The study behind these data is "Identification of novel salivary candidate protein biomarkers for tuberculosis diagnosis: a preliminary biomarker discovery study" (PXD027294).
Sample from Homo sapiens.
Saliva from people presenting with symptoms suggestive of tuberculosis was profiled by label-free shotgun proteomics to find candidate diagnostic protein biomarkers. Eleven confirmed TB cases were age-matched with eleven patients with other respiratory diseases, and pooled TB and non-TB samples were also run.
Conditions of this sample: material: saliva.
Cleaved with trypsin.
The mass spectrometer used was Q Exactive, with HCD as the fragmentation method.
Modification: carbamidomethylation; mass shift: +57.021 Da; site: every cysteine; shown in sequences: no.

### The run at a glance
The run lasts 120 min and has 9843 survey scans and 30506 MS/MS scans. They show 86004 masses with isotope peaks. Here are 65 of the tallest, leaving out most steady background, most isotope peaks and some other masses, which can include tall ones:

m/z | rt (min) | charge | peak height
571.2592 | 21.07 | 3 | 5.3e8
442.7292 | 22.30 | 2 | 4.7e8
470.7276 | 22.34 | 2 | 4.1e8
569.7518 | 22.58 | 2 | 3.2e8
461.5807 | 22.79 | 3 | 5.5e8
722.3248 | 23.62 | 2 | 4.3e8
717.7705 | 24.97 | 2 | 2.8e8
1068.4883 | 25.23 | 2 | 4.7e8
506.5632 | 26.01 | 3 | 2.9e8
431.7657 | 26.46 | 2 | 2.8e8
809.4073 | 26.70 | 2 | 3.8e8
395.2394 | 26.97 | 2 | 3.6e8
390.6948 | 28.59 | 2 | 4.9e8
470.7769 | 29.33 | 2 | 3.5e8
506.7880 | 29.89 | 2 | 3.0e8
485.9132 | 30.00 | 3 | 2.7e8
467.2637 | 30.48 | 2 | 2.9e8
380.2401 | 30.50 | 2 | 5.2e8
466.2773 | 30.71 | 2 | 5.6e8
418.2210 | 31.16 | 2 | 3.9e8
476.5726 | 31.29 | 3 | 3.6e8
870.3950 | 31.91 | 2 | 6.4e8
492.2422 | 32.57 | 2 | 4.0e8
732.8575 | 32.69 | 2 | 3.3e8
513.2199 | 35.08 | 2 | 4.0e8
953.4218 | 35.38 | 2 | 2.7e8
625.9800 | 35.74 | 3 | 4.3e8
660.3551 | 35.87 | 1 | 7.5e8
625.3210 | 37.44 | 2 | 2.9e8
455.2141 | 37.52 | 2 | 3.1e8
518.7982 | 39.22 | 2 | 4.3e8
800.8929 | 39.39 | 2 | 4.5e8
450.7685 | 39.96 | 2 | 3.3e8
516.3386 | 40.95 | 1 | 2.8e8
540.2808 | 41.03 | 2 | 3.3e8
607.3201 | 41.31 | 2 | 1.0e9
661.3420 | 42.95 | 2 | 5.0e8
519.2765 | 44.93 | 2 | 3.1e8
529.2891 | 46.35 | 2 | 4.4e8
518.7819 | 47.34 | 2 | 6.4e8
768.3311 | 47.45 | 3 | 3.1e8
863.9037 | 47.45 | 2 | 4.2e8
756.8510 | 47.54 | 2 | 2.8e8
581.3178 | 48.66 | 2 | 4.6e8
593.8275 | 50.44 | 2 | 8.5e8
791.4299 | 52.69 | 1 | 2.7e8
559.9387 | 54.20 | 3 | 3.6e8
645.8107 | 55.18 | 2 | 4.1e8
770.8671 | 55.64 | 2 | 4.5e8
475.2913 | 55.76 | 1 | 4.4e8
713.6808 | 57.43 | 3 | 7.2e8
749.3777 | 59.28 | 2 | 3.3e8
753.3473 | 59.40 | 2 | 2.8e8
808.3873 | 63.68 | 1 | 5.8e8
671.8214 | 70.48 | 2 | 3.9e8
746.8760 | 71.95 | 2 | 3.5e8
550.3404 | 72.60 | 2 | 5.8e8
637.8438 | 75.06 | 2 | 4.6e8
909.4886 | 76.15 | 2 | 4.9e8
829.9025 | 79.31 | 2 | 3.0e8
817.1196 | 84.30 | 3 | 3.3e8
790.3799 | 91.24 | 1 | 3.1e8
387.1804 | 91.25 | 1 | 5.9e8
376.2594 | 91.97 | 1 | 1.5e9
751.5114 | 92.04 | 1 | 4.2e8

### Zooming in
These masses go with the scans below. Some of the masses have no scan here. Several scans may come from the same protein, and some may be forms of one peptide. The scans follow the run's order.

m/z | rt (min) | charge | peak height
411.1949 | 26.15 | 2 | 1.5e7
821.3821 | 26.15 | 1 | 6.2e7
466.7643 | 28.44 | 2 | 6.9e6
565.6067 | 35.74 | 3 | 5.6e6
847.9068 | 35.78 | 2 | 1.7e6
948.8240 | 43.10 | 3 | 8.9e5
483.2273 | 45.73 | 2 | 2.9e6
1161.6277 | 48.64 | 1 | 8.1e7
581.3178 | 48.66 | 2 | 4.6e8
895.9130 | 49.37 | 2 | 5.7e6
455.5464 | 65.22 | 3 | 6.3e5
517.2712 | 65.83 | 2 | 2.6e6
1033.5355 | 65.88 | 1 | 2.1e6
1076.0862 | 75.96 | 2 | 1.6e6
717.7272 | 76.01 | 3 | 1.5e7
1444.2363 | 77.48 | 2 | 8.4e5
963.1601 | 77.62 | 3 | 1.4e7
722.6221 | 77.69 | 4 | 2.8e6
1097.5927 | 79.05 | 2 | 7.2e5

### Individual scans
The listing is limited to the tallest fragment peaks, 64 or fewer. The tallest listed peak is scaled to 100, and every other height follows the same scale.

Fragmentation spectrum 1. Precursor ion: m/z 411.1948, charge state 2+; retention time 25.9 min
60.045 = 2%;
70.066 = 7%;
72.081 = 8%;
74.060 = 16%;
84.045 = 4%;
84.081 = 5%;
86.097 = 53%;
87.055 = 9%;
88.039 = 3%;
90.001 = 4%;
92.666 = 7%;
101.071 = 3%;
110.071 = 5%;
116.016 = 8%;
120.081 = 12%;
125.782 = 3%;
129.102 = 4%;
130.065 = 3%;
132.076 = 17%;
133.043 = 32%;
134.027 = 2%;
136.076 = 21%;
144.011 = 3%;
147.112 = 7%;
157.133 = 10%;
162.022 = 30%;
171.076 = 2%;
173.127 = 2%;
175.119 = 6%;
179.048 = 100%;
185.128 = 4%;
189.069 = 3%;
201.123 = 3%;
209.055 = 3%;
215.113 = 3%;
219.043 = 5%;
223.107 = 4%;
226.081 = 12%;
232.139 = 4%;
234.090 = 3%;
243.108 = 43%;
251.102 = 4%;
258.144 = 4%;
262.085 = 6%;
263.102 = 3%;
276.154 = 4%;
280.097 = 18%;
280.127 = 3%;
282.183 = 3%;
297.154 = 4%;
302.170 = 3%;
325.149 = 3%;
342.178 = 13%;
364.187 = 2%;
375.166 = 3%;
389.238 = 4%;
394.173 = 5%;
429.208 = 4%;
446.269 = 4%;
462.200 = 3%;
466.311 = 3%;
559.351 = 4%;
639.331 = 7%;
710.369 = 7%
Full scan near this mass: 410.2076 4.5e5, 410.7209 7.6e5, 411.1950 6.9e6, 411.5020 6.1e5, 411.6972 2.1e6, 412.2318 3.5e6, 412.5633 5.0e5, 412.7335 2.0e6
Peak labels: 179.05 is y1+ +C; 280.10 is y2+ +T; 243.11 is b2+ +NQ; 342.18 is b3+ +V; 429.21 is b4+ +S; 262.09 is y2-H2O+; 375.17 is y3-H2O+; 462.20 is y4-H2O+; 226.08 is b2-NH3+; 325.15 is b3-NH3+; 87.06 is a1+; 215.11 is a2+; 173.13 is int(SL-CO); 201.12 is int(SL); 302.17 is int(SLT); 60.05 is imm. S; 72.08 is imm. V; 74.06 is imm. T; 84.05 is imm. Q-NH3; 86.10 is imm. L/I; 101.07 is imm. Q; 133.04 is imm. C(cam)
Assignment: NQVSLTC (0.95)

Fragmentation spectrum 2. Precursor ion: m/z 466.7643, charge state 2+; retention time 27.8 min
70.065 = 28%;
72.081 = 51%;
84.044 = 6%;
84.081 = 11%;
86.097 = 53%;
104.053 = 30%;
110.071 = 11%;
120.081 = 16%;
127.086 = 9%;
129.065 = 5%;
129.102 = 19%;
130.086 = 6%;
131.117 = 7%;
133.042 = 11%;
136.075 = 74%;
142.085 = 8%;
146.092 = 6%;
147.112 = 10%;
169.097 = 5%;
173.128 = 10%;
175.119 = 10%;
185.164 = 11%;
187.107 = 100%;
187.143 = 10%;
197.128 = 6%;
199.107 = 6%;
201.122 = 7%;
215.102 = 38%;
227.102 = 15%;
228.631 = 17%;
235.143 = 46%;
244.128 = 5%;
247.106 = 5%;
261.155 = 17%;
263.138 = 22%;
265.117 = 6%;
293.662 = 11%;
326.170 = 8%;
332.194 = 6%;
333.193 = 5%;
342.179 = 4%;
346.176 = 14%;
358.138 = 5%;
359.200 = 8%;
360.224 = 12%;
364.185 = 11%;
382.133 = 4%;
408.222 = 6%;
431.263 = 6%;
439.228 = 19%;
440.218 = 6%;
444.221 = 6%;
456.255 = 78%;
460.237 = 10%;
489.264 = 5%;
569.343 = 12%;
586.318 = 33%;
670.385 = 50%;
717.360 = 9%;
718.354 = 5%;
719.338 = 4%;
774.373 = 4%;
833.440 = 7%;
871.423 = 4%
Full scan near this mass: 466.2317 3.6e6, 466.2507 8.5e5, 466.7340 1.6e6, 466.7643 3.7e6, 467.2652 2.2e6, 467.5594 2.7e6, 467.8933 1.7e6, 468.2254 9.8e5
Peak labels: 175.12 is y1+ +R; 359.20 is y3+ +PS; 456.26 is y4+ +P; 228.63 is y4++; 569.34 is y5+ +L; 670.39 is y6+ +T; 833.44 is y7+ +Y; 263.14 is b2+ +VY; 364.19 is b3+ +T; 342.18 is y3-NH3+; 439.23 is y4-NH3+; 408.22 is y7-H2O++; 346.18 is b3-H2O+; 235.14 is a2+; 247.11 is int(YT-H2O); 265.12 is int(YT); 70.07 is imm. P; 72.08 is imm. V; 86.10 is imm. L/I; 136.08 is imm. Y
Assignment: VYTLPPSR (0.99)

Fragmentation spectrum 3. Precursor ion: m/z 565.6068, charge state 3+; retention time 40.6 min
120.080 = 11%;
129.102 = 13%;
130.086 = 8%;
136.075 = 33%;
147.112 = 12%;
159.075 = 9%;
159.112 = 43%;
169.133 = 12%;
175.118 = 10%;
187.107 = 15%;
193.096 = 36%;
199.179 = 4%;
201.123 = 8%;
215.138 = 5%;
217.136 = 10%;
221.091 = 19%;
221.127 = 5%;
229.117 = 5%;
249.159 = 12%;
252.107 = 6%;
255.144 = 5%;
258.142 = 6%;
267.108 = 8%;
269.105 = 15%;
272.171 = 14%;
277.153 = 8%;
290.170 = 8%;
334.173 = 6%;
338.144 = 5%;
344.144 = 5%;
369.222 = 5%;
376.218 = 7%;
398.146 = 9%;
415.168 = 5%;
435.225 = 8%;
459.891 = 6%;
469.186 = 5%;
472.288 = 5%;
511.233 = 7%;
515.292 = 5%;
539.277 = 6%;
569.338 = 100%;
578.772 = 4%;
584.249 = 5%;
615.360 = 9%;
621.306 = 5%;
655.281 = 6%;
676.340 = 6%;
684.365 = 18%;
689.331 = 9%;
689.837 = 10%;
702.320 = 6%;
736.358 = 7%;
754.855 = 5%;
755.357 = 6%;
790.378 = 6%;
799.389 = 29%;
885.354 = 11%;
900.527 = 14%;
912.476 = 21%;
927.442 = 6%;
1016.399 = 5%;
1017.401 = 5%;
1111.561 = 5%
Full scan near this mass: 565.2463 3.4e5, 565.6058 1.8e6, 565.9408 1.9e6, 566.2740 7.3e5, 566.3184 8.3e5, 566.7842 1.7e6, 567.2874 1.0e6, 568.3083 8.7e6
Peak labels: 147.11 is y1+ +K; 376.22 is y3+ +TQ; 539.28 is y4+ +Y; 676.34 is y5+ +H; 790.38 is y6+ +N; 927.44 is y7+ +H; 1111.56 is y9+ +AL; 689.33 is y11++ +HE; 459.89 is y11+++; 754.86 is y12++ +M; 187.11 is b2+ +SV; 584.25 is b5+ +MHE; 655.28 is b6+ +A; 578.77 is b10++; 129.10 is y1-H2O+; 130.09 is y1-NH3+; 258.14 is y2-NH3+; 159.11 is a2+; 338.14 is int(HEA); 398.15 is int(MHE); 415.17 is int(NHY); 469.19 is int(MHEA); 136.08 is imm. Y; 689.84 is y11++ isotope; 755.36 is y12++ isotope
Assignment: SVMHEALHNHYTQK (0.99)

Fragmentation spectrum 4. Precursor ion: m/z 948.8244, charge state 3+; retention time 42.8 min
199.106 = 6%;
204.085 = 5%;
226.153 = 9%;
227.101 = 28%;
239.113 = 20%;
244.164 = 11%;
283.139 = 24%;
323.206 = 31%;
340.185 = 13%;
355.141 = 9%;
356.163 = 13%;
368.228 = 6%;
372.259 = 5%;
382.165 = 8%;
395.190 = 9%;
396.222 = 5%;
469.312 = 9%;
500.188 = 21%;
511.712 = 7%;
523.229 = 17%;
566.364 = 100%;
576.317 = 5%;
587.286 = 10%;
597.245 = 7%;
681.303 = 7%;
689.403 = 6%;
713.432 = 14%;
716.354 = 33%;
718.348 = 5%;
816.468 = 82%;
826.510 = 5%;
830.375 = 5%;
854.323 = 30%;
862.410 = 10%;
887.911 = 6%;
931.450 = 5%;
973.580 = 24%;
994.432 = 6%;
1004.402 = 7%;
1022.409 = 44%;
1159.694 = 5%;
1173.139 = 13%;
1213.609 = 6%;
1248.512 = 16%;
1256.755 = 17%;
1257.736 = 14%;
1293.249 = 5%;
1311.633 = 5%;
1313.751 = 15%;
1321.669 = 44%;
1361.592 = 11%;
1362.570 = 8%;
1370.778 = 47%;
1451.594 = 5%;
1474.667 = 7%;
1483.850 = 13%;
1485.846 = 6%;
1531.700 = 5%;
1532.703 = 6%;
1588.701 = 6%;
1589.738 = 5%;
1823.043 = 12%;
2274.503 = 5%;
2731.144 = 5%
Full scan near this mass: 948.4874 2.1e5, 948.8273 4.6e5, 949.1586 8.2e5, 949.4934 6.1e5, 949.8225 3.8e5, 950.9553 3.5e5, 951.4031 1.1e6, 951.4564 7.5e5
Peak labels: 244.16 is y2+ +PK; 372.26 is y3+ +K; 469.31 is y4+ +P; 566.36 is y5+ +P; 713.43 is y6+ +F; 826.51 is y7+ +L; 973.58 is y8+ +F; 1159.69 is y10+ +SV; 1256.76 is y11+ +P; 1313.75 is y12+ +G; 1370.78 is y13+ +G; 1483.85 is y14+ +L; 1823.04 is y17+ +PEL; 1173.14 is y22++; 239.11 is b2+ +TH; 500.19 is b4+ +TC; 597.25 is b5+ +P; 854.32 is b7+ +PC; 1022.41 is b9+ +PA; 511.71 is b9++; 1248.51 is b11+ +PE; 1361.59 is b12+ +L; 681.30 is b12++; 1474.67 is b13+ +L; 1531.70 is b14+ +G; 1588.70 is b15+ +G; 226.15 is y2-H2O+; 1004.40 is b9-H2O+; 199.11 is int(PE-CO); 227.10 is int(PE); 323.21 is int(PPK); 340.19 is int(PEL); 355.14 is int(CPP); 395.19 is int(PAPE); 523.23 is int(PPCPA); 1532.70 is b14+ isotope
Assignment: THTCPPCPAPELLGGPSVFLFPPKPK (0.99)

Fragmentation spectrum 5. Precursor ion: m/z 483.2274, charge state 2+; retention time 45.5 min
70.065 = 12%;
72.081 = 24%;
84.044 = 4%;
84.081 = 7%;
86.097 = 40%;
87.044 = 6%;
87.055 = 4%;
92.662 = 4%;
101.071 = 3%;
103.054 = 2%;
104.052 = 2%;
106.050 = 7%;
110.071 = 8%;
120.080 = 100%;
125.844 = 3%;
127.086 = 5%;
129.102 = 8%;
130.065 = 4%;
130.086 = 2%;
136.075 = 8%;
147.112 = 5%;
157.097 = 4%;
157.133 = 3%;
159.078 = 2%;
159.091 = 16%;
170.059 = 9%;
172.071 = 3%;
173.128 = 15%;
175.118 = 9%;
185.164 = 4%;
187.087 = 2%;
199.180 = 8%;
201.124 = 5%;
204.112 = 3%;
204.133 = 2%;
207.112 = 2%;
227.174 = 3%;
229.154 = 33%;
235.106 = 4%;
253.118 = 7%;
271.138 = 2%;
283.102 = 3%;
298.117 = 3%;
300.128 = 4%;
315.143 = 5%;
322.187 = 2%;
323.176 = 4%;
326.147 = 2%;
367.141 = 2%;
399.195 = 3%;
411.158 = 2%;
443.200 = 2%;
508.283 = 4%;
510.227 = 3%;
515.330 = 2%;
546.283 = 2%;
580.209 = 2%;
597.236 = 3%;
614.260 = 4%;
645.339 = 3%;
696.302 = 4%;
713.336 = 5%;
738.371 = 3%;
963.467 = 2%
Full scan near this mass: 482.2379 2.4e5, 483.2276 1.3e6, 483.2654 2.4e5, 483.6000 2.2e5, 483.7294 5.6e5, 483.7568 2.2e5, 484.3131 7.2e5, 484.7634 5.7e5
Peak labels: 106.05 is y1+ +S; 253.12 is y2+ +F; 315.14 is b2+ +WQ; 443.20 is b3+ +Q; 614.26 is b5+ +GN; 713.34 is b6+ +V; 235.11 is y2-H2O+; 298.12 is b2-NH3+; 597.24 is b5-NH3+; 696.30 is b6-NH3+; 271.14 is int(GNV); 300.13 is int(QGN); 399.20 is int(QGNV); 72.08 is imm. V; 84.04 is imm. Q-NH3; 87.06 is imm. N; 101.07 is imm. Q; 120.08 is imm. F; 159.09 is imm. W
Assignment: WQQGNVFS (0.65)

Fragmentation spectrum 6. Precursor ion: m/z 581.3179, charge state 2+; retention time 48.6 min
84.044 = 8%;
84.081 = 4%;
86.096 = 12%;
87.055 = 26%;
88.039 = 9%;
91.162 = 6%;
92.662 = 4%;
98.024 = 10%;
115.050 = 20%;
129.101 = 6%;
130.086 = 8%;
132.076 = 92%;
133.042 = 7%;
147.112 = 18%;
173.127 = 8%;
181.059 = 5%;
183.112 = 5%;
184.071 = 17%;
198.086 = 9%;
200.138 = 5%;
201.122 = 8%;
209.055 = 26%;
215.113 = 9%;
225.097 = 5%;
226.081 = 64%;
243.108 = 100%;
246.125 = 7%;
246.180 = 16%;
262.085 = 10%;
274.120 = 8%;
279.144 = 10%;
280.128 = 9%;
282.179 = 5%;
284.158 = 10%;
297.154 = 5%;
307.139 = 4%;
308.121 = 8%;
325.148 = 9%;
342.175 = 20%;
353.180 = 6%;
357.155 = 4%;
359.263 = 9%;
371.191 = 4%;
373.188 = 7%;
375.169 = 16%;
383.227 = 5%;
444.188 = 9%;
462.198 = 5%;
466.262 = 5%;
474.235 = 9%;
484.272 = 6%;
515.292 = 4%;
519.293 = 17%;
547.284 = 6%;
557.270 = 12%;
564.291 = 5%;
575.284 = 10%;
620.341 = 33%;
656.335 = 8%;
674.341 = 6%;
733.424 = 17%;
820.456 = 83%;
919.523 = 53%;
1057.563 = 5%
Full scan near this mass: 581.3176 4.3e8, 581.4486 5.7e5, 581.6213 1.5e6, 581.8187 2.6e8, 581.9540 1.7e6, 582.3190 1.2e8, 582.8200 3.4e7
Relative to scan 1, the neutral mass is about 340.25 Da heavier. The peaks in common include scan 1's b2+ and b3+. Shifted by that mass: that scan's y1+ to 519.29 (y4+ here), y2+ to 620.34 (y5+ here).
Peak labels: 147.11 is y1+ +K; 246.18 is y2+ +V; 359.26 is y3+ +L; 519.29 is y4+ +C; 620.34 is y5+ +T; 733.42 is y6+ +L; 820.46 is y7+ +S; 919.52 is y8+ +V; 243.11 is b2+ +NQ; 342.18 is b3+ +V; 129.10 is y1-H2O+; 130.09 is y1-NH3+; 515.29 is y9-H2O++; 225.10 is b2-H2O+; 226.08 is b2-NH3+; 325.15 is b3-NH3+; 87.06 is a1+; 215.11 is a2+; 173.13 is int(SL-CO); 183.11 is int(SL-H2O); 201.12 is int(SL); 246.13 is int(CL-CO); 262.09 is int(TC); 274.12 is int(CL); 357.16 is int(LTC-H2O); 373.19 is int(CLV); 375.17 is int(LTC); 462.20 is int(SLTC); 474.24 is int(TCLV); 84.04 is imm. Q-NH3; 84.08 is imm. K-NH3; 86.10 is imm. L/I; 133.04 is imm. C(cam)
Assignment: NQVSLTCLVK (0.99)

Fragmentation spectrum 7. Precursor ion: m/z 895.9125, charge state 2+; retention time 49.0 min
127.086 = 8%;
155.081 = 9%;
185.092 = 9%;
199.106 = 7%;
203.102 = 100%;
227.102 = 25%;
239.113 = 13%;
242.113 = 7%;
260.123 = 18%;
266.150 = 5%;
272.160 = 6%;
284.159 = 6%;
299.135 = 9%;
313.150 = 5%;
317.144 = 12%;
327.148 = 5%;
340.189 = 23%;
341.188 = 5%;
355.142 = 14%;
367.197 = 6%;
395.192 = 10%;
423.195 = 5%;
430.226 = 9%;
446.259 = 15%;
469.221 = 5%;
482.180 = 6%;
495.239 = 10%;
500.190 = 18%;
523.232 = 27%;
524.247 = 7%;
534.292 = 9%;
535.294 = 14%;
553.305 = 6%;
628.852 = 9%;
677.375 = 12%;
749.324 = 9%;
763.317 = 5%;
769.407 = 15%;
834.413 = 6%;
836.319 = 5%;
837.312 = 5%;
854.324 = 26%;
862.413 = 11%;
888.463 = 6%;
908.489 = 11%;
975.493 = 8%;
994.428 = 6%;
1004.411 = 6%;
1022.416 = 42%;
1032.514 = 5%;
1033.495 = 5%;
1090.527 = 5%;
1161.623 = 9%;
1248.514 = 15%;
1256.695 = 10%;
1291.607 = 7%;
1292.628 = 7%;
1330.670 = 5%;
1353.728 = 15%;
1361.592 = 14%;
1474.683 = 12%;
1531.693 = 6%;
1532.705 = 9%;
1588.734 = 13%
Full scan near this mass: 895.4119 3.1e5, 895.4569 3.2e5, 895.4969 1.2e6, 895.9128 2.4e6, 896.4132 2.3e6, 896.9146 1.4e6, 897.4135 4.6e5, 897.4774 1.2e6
Against scan 4, this peptide measures about 1053.64 Da lighter. Recurring here: scan 4's b2+, b4+, b7+, b9+, b11+, b12+, b13+ and b14+. Shifted by that mass: that scan's y13+ to 317.14 (y4+ here), y17+ to 769.41 (y8+ here).
Peak labels: 203.10 is y2+ +PS; 260.12 is y3+ +G; 317.14 is y4+ +G; 430.23 is y5+ +L; 769.41 is y8+ +PEL; 239.11 is b2+ +TH; 500.19 is b4+ +TC; 854.32 is b7+ +PPC; 1022.42 is b9+ +PA; 1248.51 is b11+ +PE; 1361.59 is b12+ +L; 1474.68 is b13+ +L; 1531.69 is b14+ +G; 185.09 is y2-H2O+; 242.11 is y3-H2O+; 299.14 is y4-H2O+; 482.18 is b4-H2O+; 836.32 is b7-H2O+; 1004.41 is b9-H2O+; 127.09 is int(GP-CO); 155.08 is int(GP); 199.11 is int(PE-CO); 227.10 is int(PE); 266.15 is int(PAP); 340.19 is int(PEL); 355.14 is int(CPP); 395.19 is int(PAPE); 523.23 is int(PPCPA); 1532.71 is b14+ isotope
Assignment: THTCPPCPAPELLGGPS (0.99)

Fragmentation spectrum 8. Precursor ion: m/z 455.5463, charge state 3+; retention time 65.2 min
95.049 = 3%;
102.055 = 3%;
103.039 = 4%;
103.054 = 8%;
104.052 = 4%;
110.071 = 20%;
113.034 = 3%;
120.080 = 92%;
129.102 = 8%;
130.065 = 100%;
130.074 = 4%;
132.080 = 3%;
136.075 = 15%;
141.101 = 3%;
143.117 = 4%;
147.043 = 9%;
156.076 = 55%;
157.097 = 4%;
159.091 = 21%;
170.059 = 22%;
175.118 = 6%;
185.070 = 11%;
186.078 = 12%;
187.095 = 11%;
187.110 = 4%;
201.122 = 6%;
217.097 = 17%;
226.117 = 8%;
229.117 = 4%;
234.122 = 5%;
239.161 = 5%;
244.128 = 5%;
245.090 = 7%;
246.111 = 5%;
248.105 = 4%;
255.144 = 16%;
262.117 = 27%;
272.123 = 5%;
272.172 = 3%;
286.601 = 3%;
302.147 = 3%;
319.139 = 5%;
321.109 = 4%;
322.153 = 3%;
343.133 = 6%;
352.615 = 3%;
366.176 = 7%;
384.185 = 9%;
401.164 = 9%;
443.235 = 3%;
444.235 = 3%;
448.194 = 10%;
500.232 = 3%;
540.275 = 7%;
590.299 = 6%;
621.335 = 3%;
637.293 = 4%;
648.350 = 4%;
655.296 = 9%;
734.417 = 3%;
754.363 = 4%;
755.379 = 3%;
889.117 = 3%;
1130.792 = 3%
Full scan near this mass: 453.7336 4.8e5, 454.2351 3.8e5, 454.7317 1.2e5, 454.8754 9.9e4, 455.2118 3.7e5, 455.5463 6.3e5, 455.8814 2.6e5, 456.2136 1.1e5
Peak labels: 156.08 is y1+ +H; 255.14 is y2+ +V; 384.19 is y3+ +E; 540.28 is y5+ +GV; 655.30 is y6+ +D; 754.36 is y7+ +V; 262.12 is b2+ +FN; 448.19 is b3+ +W; 366.18 is y3-H2O+; 637.29 is y6-H2O+; 245.09 is b2-NH3+; 234.12 is a2+; 129.10 is int(GV-CO); 157.10 is int(GV); 201.12 is int(VE-CO); 229.12 is int(VE); 272.12 is int(VDG); 401.16 is int(DGVE); 102.06 is imm. E; 110.07 is imm. H; 120.08 is imm. F; 136.08 is imm. Y; 159.09 is imm. W
Assignment: FNWYVDGVEVH (0.99)

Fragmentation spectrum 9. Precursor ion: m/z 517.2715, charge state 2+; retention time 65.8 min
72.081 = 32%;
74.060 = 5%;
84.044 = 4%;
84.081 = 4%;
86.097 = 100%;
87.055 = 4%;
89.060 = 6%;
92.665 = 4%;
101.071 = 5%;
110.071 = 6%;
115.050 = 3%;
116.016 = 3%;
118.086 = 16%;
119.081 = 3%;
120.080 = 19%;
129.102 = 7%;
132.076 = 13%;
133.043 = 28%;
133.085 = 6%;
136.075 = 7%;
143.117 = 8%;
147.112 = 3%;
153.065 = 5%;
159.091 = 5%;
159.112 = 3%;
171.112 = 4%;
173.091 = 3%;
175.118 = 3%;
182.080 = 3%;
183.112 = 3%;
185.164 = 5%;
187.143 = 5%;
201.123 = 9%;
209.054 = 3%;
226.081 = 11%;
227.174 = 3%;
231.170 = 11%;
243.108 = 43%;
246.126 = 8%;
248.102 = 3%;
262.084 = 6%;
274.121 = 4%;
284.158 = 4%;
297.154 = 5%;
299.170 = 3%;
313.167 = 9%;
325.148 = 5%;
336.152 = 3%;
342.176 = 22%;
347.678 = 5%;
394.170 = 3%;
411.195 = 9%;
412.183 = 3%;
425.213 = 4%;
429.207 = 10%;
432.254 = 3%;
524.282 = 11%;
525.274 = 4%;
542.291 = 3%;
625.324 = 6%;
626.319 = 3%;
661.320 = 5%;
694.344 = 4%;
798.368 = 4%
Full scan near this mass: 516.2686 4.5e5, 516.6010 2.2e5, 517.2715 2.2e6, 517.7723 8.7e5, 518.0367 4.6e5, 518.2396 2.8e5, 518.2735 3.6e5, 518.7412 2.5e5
Against scan 6, the neutral mass is about 128.09 Da lighter. Recurring here: scan 6's b2+ and b3+. Shifted by that mass: that scan's y2+ to 118.09 (y1+ here), y3+ to 231.17 (y2+ here).
Peak labels: 118.09 is y1+ +V; 231.17 is y2+ +L; 243.11 is b2+ +NQ; 342.18 is b3+ +V; 429.21 is b4+ +S; 542.29 is b5+ +L; 226.08 is b2-NH3+; 325.15 is b3-NH3+; 411.20 is b4-H2O+; 412.18 is b4-NH3+; 524.28 is b5-H2O+; 625.32 is b6-H2O+; 87.06 is a1+; 183.11 is int(SL-H2O); 201.12 is int(SL); 246.13 is int(CL-CO); 262.08 is int(TC); 274.12 is int(CL); 72.08 is imm. V; 74.06 is imm. T; 84.04 is imm. Q-NH3; 86.10 is imm. L/I; 101.07 is imm. Q; 133.04 is imm. C(cam)
Assignment: NQVSLTCLV (0.99)

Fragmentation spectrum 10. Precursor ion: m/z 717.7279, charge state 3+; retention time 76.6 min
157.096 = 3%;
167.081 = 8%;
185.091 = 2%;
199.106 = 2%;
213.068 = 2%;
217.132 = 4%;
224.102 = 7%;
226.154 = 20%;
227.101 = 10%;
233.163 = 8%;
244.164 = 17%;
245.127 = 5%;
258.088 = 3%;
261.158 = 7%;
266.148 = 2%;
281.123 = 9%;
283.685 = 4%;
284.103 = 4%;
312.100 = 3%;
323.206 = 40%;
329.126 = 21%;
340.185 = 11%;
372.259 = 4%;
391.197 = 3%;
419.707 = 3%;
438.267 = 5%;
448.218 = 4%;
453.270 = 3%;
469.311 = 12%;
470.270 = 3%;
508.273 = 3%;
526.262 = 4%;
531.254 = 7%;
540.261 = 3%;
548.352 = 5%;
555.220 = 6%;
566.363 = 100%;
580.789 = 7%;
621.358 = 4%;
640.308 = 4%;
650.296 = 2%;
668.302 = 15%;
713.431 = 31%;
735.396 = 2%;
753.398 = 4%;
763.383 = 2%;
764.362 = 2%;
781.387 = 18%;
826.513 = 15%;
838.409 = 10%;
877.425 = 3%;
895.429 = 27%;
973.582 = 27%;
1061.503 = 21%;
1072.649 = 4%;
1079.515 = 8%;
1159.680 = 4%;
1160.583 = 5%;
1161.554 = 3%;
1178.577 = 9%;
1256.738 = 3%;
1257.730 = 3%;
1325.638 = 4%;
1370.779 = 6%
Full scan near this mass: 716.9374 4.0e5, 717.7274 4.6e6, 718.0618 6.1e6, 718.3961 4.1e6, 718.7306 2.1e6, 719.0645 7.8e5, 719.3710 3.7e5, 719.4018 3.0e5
Compared with scan 4, this peptide measures about 693.29 Da lighter. The peaks in common include scan 4's y4+, y5+, y6+, y7+, y8+, y10+, y11+ and y13+. Moved by the same mass: that scan's b9+ to 329.13 (b3+ here), b11+ to 555.22 (b5+ here), b12+ to 668.30 (b6+ here), b13+ to 781.39 (b7+ here), b14+ to 838.41 (b8+ here).
Peak labels: 244.16 is y2+ +PK; 372.26 is y3+ +K; 469.31 is y4+ +P; 566.36 is y5+ +P; 283.69 is y5++; 713.43 is y6+ +F; 826.51 is y7+ +L; 973.58 is y8+ +F; 1072.65 is y9+ +V; 1159.68 is y10+ +S; 1256.74 is y11+ +P; 1370.78 is y13+ +GG; 258.09 is b2+ +CP; 329.13 is b3+ +A; 555.22 is b5+ +PE; 668.30 is b6+ +L; 781.39 is b7+ +L; 838.41 is b8+ +G; 895.43 is b9+ +G; 1079.52 is b11+ +PS; 1178.58 is b12+ +V; 1325.64 is b13+ +F; 226.15 is y2-H2O+; 650.30 is b6-H2O+; 763.38 is b7-H2O+; 877.43 is b9-H2O+; 1061.50 is b11-H2O+; 640.31 is a6+; 157.10 is int(PS-CO); 167.08 is int(PS-H2O); 185.09 is int(PS); 199.11 is int(PE-CO); 217.13 is int(FP-CO); 227.10 is int(PE); 233.16 is int(FL-CO); 245.13 is int(FP); 261.16 is int(FL); 266.15 is int(PAP); 323.21 is int(PPK); 340.19 is int(PEL); 453.27 is int(PELL); 470.27 is int(FPPK); 508.27 is int(PAPEL); 621.36 is int(PAPELL); 1257.73 is y11+ isotope
Assignment: CPAPELLGGPSVFLFPPKPK (0.90); alternatively PCAPELLGGPSVFLFPPKPK (0.05)

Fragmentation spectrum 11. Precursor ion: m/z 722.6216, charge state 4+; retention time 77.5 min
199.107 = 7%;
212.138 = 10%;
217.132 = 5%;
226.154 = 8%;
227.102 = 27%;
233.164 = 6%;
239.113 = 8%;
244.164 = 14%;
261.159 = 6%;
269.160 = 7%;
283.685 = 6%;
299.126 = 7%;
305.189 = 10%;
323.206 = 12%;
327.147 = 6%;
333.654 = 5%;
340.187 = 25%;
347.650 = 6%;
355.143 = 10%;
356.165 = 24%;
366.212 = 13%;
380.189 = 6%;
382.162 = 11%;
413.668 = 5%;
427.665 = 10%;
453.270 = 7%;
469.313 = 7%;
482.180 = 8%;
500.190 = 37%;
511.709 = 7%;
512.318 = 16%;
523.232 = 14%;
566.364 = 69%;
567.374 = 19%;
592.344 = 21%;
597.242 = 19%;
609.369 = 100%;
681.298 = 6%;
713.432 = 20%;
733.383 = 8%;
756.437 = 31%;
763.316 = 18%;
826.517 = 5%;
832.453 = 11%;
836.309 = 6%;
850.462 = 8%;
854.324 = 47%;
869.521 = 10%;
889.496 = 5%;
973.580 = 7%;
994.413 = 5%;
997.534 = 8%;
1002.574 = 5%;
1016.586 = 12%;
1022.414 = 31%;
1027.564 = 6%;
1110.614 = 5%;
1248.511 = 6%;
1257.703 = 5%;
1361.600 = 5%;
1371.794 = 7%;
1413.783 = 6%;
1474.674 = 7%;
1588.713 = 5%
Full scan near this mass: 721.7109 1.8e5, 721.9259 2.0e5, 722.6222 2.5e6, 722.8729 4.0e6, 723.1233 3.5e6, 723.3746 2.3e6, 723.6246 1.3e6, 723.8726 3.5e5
Against scan 4, this peptide measures about 43.01 Da heavier. The peaks in common include scan 4's b9+, b9++, b11+, b12+, b12++, b13+, b15+ and y2+. Shifted by that mass: scan 4's y4+ to 512.32, y5+ to 609.37, y6+ to 756.44, y7+ to 869.52, y8+ to 1016.59.
Peak labels: 244.16 is y2+ +PK; 512.32 is y4+ +PK(carb); 609.37 is y5+ +P; 305.19 is y5++; 756.44 is y6+ +F; 869.52 is y7+ +L; 1016.59 is y8+ +F; 1413.78 is y13+; 239.11 is b2+ +TH; 500.19 is b4+ +TC; 597.24 is b5+ +P; 299.13 is b5++; 347.65 is b6++ +P; 854.32 is b7+ +C; 427.67 is b7++; 1022.41 is b9+ +PA; 511.71 is b9++; 1248.51 is b11+ +PE; 1361.60 is b12+ +L; 681.30 is b12++; 1474.67 is b13+ +L; 1588.71 is b15+ +GG; 226.15 is y2-H2O+; 592.34 is y5-NH3+; 482.18 is b4-H2O+; 836.31 is b7-H2O+; 994.41 is a9+; 199.11 is int(PE-CO); 227.10 is int(PE); 233.16 is int(FL-CO); 261.16 is int(FL); 269.16 is int(PK(carb)); 340.19 is int(PEL); 355.14 is int(CPP); 366.21 is int(PPK(carb)); 453.27 is int(PELL); 523.23 is int(PPCPA)
Assignment: THTCPPCPAPELLGGPSVFLFPPK(carb)PK (0.90)

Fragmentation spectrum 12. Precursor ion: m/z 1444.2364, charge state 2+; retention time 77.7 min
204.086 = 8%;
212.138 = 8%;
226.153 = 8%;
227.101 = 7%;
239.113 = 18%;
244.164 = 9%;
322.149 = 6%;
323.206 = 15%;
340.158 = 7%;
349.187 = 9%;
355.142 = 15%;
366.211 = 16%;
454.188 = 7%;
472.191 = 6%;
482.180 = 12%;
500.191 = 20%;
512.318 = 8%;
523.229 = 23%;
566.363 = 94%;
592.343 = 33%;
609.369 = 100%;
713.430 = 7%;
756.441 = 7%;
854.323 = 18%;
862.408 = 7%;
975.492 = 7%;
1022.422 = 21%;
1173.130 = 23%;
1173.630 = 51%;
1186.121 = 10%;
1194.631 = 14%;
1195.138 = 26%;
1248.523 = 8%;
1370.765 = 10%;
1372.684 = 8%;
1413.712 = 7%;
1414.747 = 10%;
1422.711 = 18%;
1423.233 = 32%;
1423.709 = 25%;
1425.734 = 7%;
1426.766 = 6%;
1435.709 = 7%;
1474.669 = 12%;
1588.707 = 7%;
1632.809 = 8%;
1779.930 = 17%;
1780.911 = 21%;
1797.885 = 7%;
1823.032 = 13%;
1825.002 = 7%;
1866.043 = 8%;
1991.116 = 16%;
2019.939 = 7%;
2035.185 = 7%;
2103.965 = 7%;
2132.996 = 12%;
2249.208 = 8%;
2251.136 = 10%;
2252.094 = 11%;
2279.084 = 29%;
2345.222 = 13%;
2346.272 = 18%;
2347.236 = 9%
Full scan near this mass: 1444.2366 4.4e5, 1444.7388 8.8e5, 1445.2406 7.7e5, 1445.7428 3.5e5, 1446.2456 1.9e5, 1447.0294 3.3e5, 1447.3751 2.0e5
Peak labels: 244.16 is y2+ +PK; 512.32 is y4+ +PK(carb); 609.37 is y5+ +P; 756.44 is y6+ +F; 1866.04 is y17+; 1194.63 is y22++; 239.11 is b2+ +TH; 340.16 is b3+ +T; 500.19 is b4+ +C; 854.32 is b7+ +PPC; 1022.42 is b9+ +PA; 1248.52 is b11+ +PE; 1474.67 is b13+ +LL; 1588.71 is b15+ +GG; 2279.08 is b21+; 226.15 is y2-H2O+; 592.34 is y5-NH3+; 1186.12 is y22-NH3++; 322.15 is b3-H2O+; 482.18 is b4-H2O+; 1435.71 is parent-NH3++; 355.14 is int(CPP); 366.21 is int(PPK(carb)); 523.23 is int(PPCPA); 1195.14 is y22++ isotope
Assignment: THTCPPCPAPELLGGPSVFLFPPK(carb)PK (0.40)

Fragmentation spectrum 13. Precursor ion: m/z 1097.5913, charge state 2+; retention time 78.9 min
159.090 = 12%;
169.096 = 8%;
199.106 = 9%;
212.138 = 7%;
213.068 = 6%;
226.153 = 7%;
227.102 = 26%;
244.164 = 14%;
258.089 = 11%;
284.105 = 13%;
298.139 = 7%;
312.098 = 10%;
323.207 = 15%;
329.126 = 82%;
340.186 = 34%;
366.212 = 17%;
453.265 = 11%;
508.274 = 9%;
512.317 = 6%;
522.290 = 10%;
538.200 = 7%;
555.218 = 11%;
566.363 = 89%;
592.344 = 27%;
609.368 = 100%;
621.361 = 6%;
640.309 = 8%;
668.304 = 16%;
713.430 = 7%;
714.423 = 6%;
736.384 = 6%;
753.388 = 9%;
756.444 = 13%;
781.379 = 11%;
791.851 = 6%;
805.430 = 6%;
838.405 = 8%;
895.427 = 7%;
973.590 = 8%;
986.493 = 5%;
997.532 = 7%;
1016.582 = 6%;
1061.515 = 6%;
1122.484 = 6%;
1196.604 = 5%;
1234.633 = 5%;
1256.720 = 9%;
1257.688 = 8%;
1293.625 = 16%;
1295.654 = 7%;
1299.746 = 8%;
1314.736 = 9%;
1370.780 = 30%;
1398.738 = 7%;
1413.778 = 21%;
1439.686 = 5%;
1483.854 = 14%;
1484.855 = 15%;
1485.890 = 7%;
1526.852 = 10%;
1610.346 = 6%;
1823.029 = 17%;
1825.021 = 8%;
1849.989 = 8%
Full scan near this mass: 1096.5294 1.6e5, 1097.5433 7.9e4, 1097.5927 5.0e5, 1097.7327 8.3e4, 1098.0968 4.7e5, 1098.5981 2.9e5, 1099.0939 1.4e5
Relative to scan 10, the neutral mass is about 43.01 Da heavier. The peaks in common include that scan's b2+, b3+, b5+, b6+, b7+, b8+, b9+ and y2+. Moved by the same mass: scan 10's y4+ to 512.32, y5+ to 609.37, y6+ to 756.44, y8+ to 1016.58, y11+ to 1299.75.
Peak labels: 244.16 is y2+ +PK; 512.32 is y4+ +PK(carb); 609.37 is y5+ +P; 756.44 is y6+ +F; 1016.58 is y8+ +FL; 1299.75 is y11+ +PSV; 1413.78 is y13+ +GG; 1526.85 is y14+ +L; 258.09 is b2+ +CP; 329.13 is b3+ +A; 555.22 is b5+ +PE; 668.30 is b6+ +L; 781.38 is b7+ +L; 838.41 is b8+ +G; 895.43 is b9+ +G; 226.15 is y2-H2O+; 592.34 is y5-NH3+; 640.31 is a6+; 753.39 is a7+; 298.14 is int(APE); 340.19 is int(PEL); 366.21 is int(PPK(carb)); 453.27 is int(PELL); 508.27 is int(PAPEL)
Assignment: CPAPELLGGPSVFLFPPK(carb)PK (0.90)

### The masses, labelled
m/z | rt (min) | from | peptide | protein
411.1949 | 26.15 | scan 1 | NQVSLTC | Immunoglobulin gamma-1 heavy chain (P0DOX5) (or a close relative)
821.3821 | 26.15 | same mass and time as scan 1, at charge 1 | NQVSLTC | Immunoglobulin gamma-1 heavy chain (P0DOX5) (or a close relative)
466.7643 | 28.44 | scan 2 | VYTLPPSR | Immunoglobulin gamma-1 heavy chain (P0DOX5) (or a close relative)
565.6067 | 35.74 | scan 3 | SVMHEALHNHYTQK | Immunoglobulin gamma-1 heavy chain (P0DOX5) (or a close relative)
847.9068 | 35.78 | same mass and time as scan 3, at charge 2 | SVMHEALHNHYTQK | Immunoglobulin gamma-1 heavy chain (P0DOX5) (or a close relative)
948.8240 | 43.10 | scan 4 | THTCPPCPAPELLGGPSVFLFPPKPK | Immunoglobulin gamma-1 heavy chain (P0DOX5) (or a close relative)
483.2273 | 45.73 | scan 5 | WQQGNVFS (uncertain) | Immunoglobulin gamma-1 heavy chain (P0DOX5) (or a close relative), if the peptide is right
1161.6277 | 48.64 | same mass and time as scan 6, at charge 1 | NQVSLTCLVK | Immunoglobulin gamma-1 heavy chain (P0DOX5) (or a close relative)
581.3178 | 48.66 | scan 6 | NQVSLTCLVK | Immunoglobulin gamma-1 heavy chain (P0DOX5) (or a close relative)
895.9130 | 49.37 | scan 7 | THTCPPCPAPELLGGPS | Immunoglobulin gamma-1 heavy chain (P0DOX5) (or a close relative)
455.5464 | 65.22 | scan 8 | FNWYVDGVEVH | Immunoglobulin gamma-1 heavy chain (P0DOX5) (or a close relative)
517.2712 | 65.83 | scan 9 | NQVSLTCLV | Immunoglobulin gamma-1 heavy chain (P0DOX5) (or a close relative)
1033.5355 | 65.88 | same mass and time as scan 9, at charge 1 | NQVSLTCLV | Immunoglobulin gamma-1 heavy chain (P0DOX5) (or a close relative)
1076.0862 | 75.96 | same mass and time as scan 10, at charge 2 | CPAPELLGGPSVFLFPPKPK | Immunoglobulin gamma-1 heavy chain (P0DOX5) (or a close relative)
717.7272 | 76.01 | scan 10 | CPAPELLGGPSVFLFPPKPK | Immunoglobulin gamma-1 heavy chain (P0DOX5) (or a close relative)
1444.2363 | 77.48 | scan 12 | THTCPPCPAPELLGGPSVFLFPPK(carb)PK (only a guess) | Immunoglobulin gamma-1 heavy chain (P0DOX5) (or a close relative), if the peptide is right
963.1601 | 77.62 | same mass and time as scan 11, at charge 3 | THTCPPCPAPELLGGPSVFLFPPK(carb)PK | Immunoglobulin gamma-1 heavy chain (P0DOX5) (or a close relative)
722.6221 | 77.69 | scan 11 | THTCPPCPAPELLGGPSVFLFPPK(carb)PK | Immunoglobulin gamma-1 heavy chain (P0DOX5) (or a close relative)
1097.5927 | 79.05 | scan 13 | CPAPELLGGPSVFLFPPK(carb)PK | Immunoglobulin gamma-1 heavy chain (P0DOX5) (or a close relative)

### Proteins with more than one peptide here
- Scans 1, 2, 3, 4, 6, 7, 8, 9, 10, 11 and 13: 9 peptides of Immunoglobulin gamma-1 heavy chain (P0DOX5). These scans cover residues 225-250, 277-287, 350-357, 363-372 and 428-441 of its 449 residues. Each could also come from a close relative. Scans 5 and 12 may belong here too.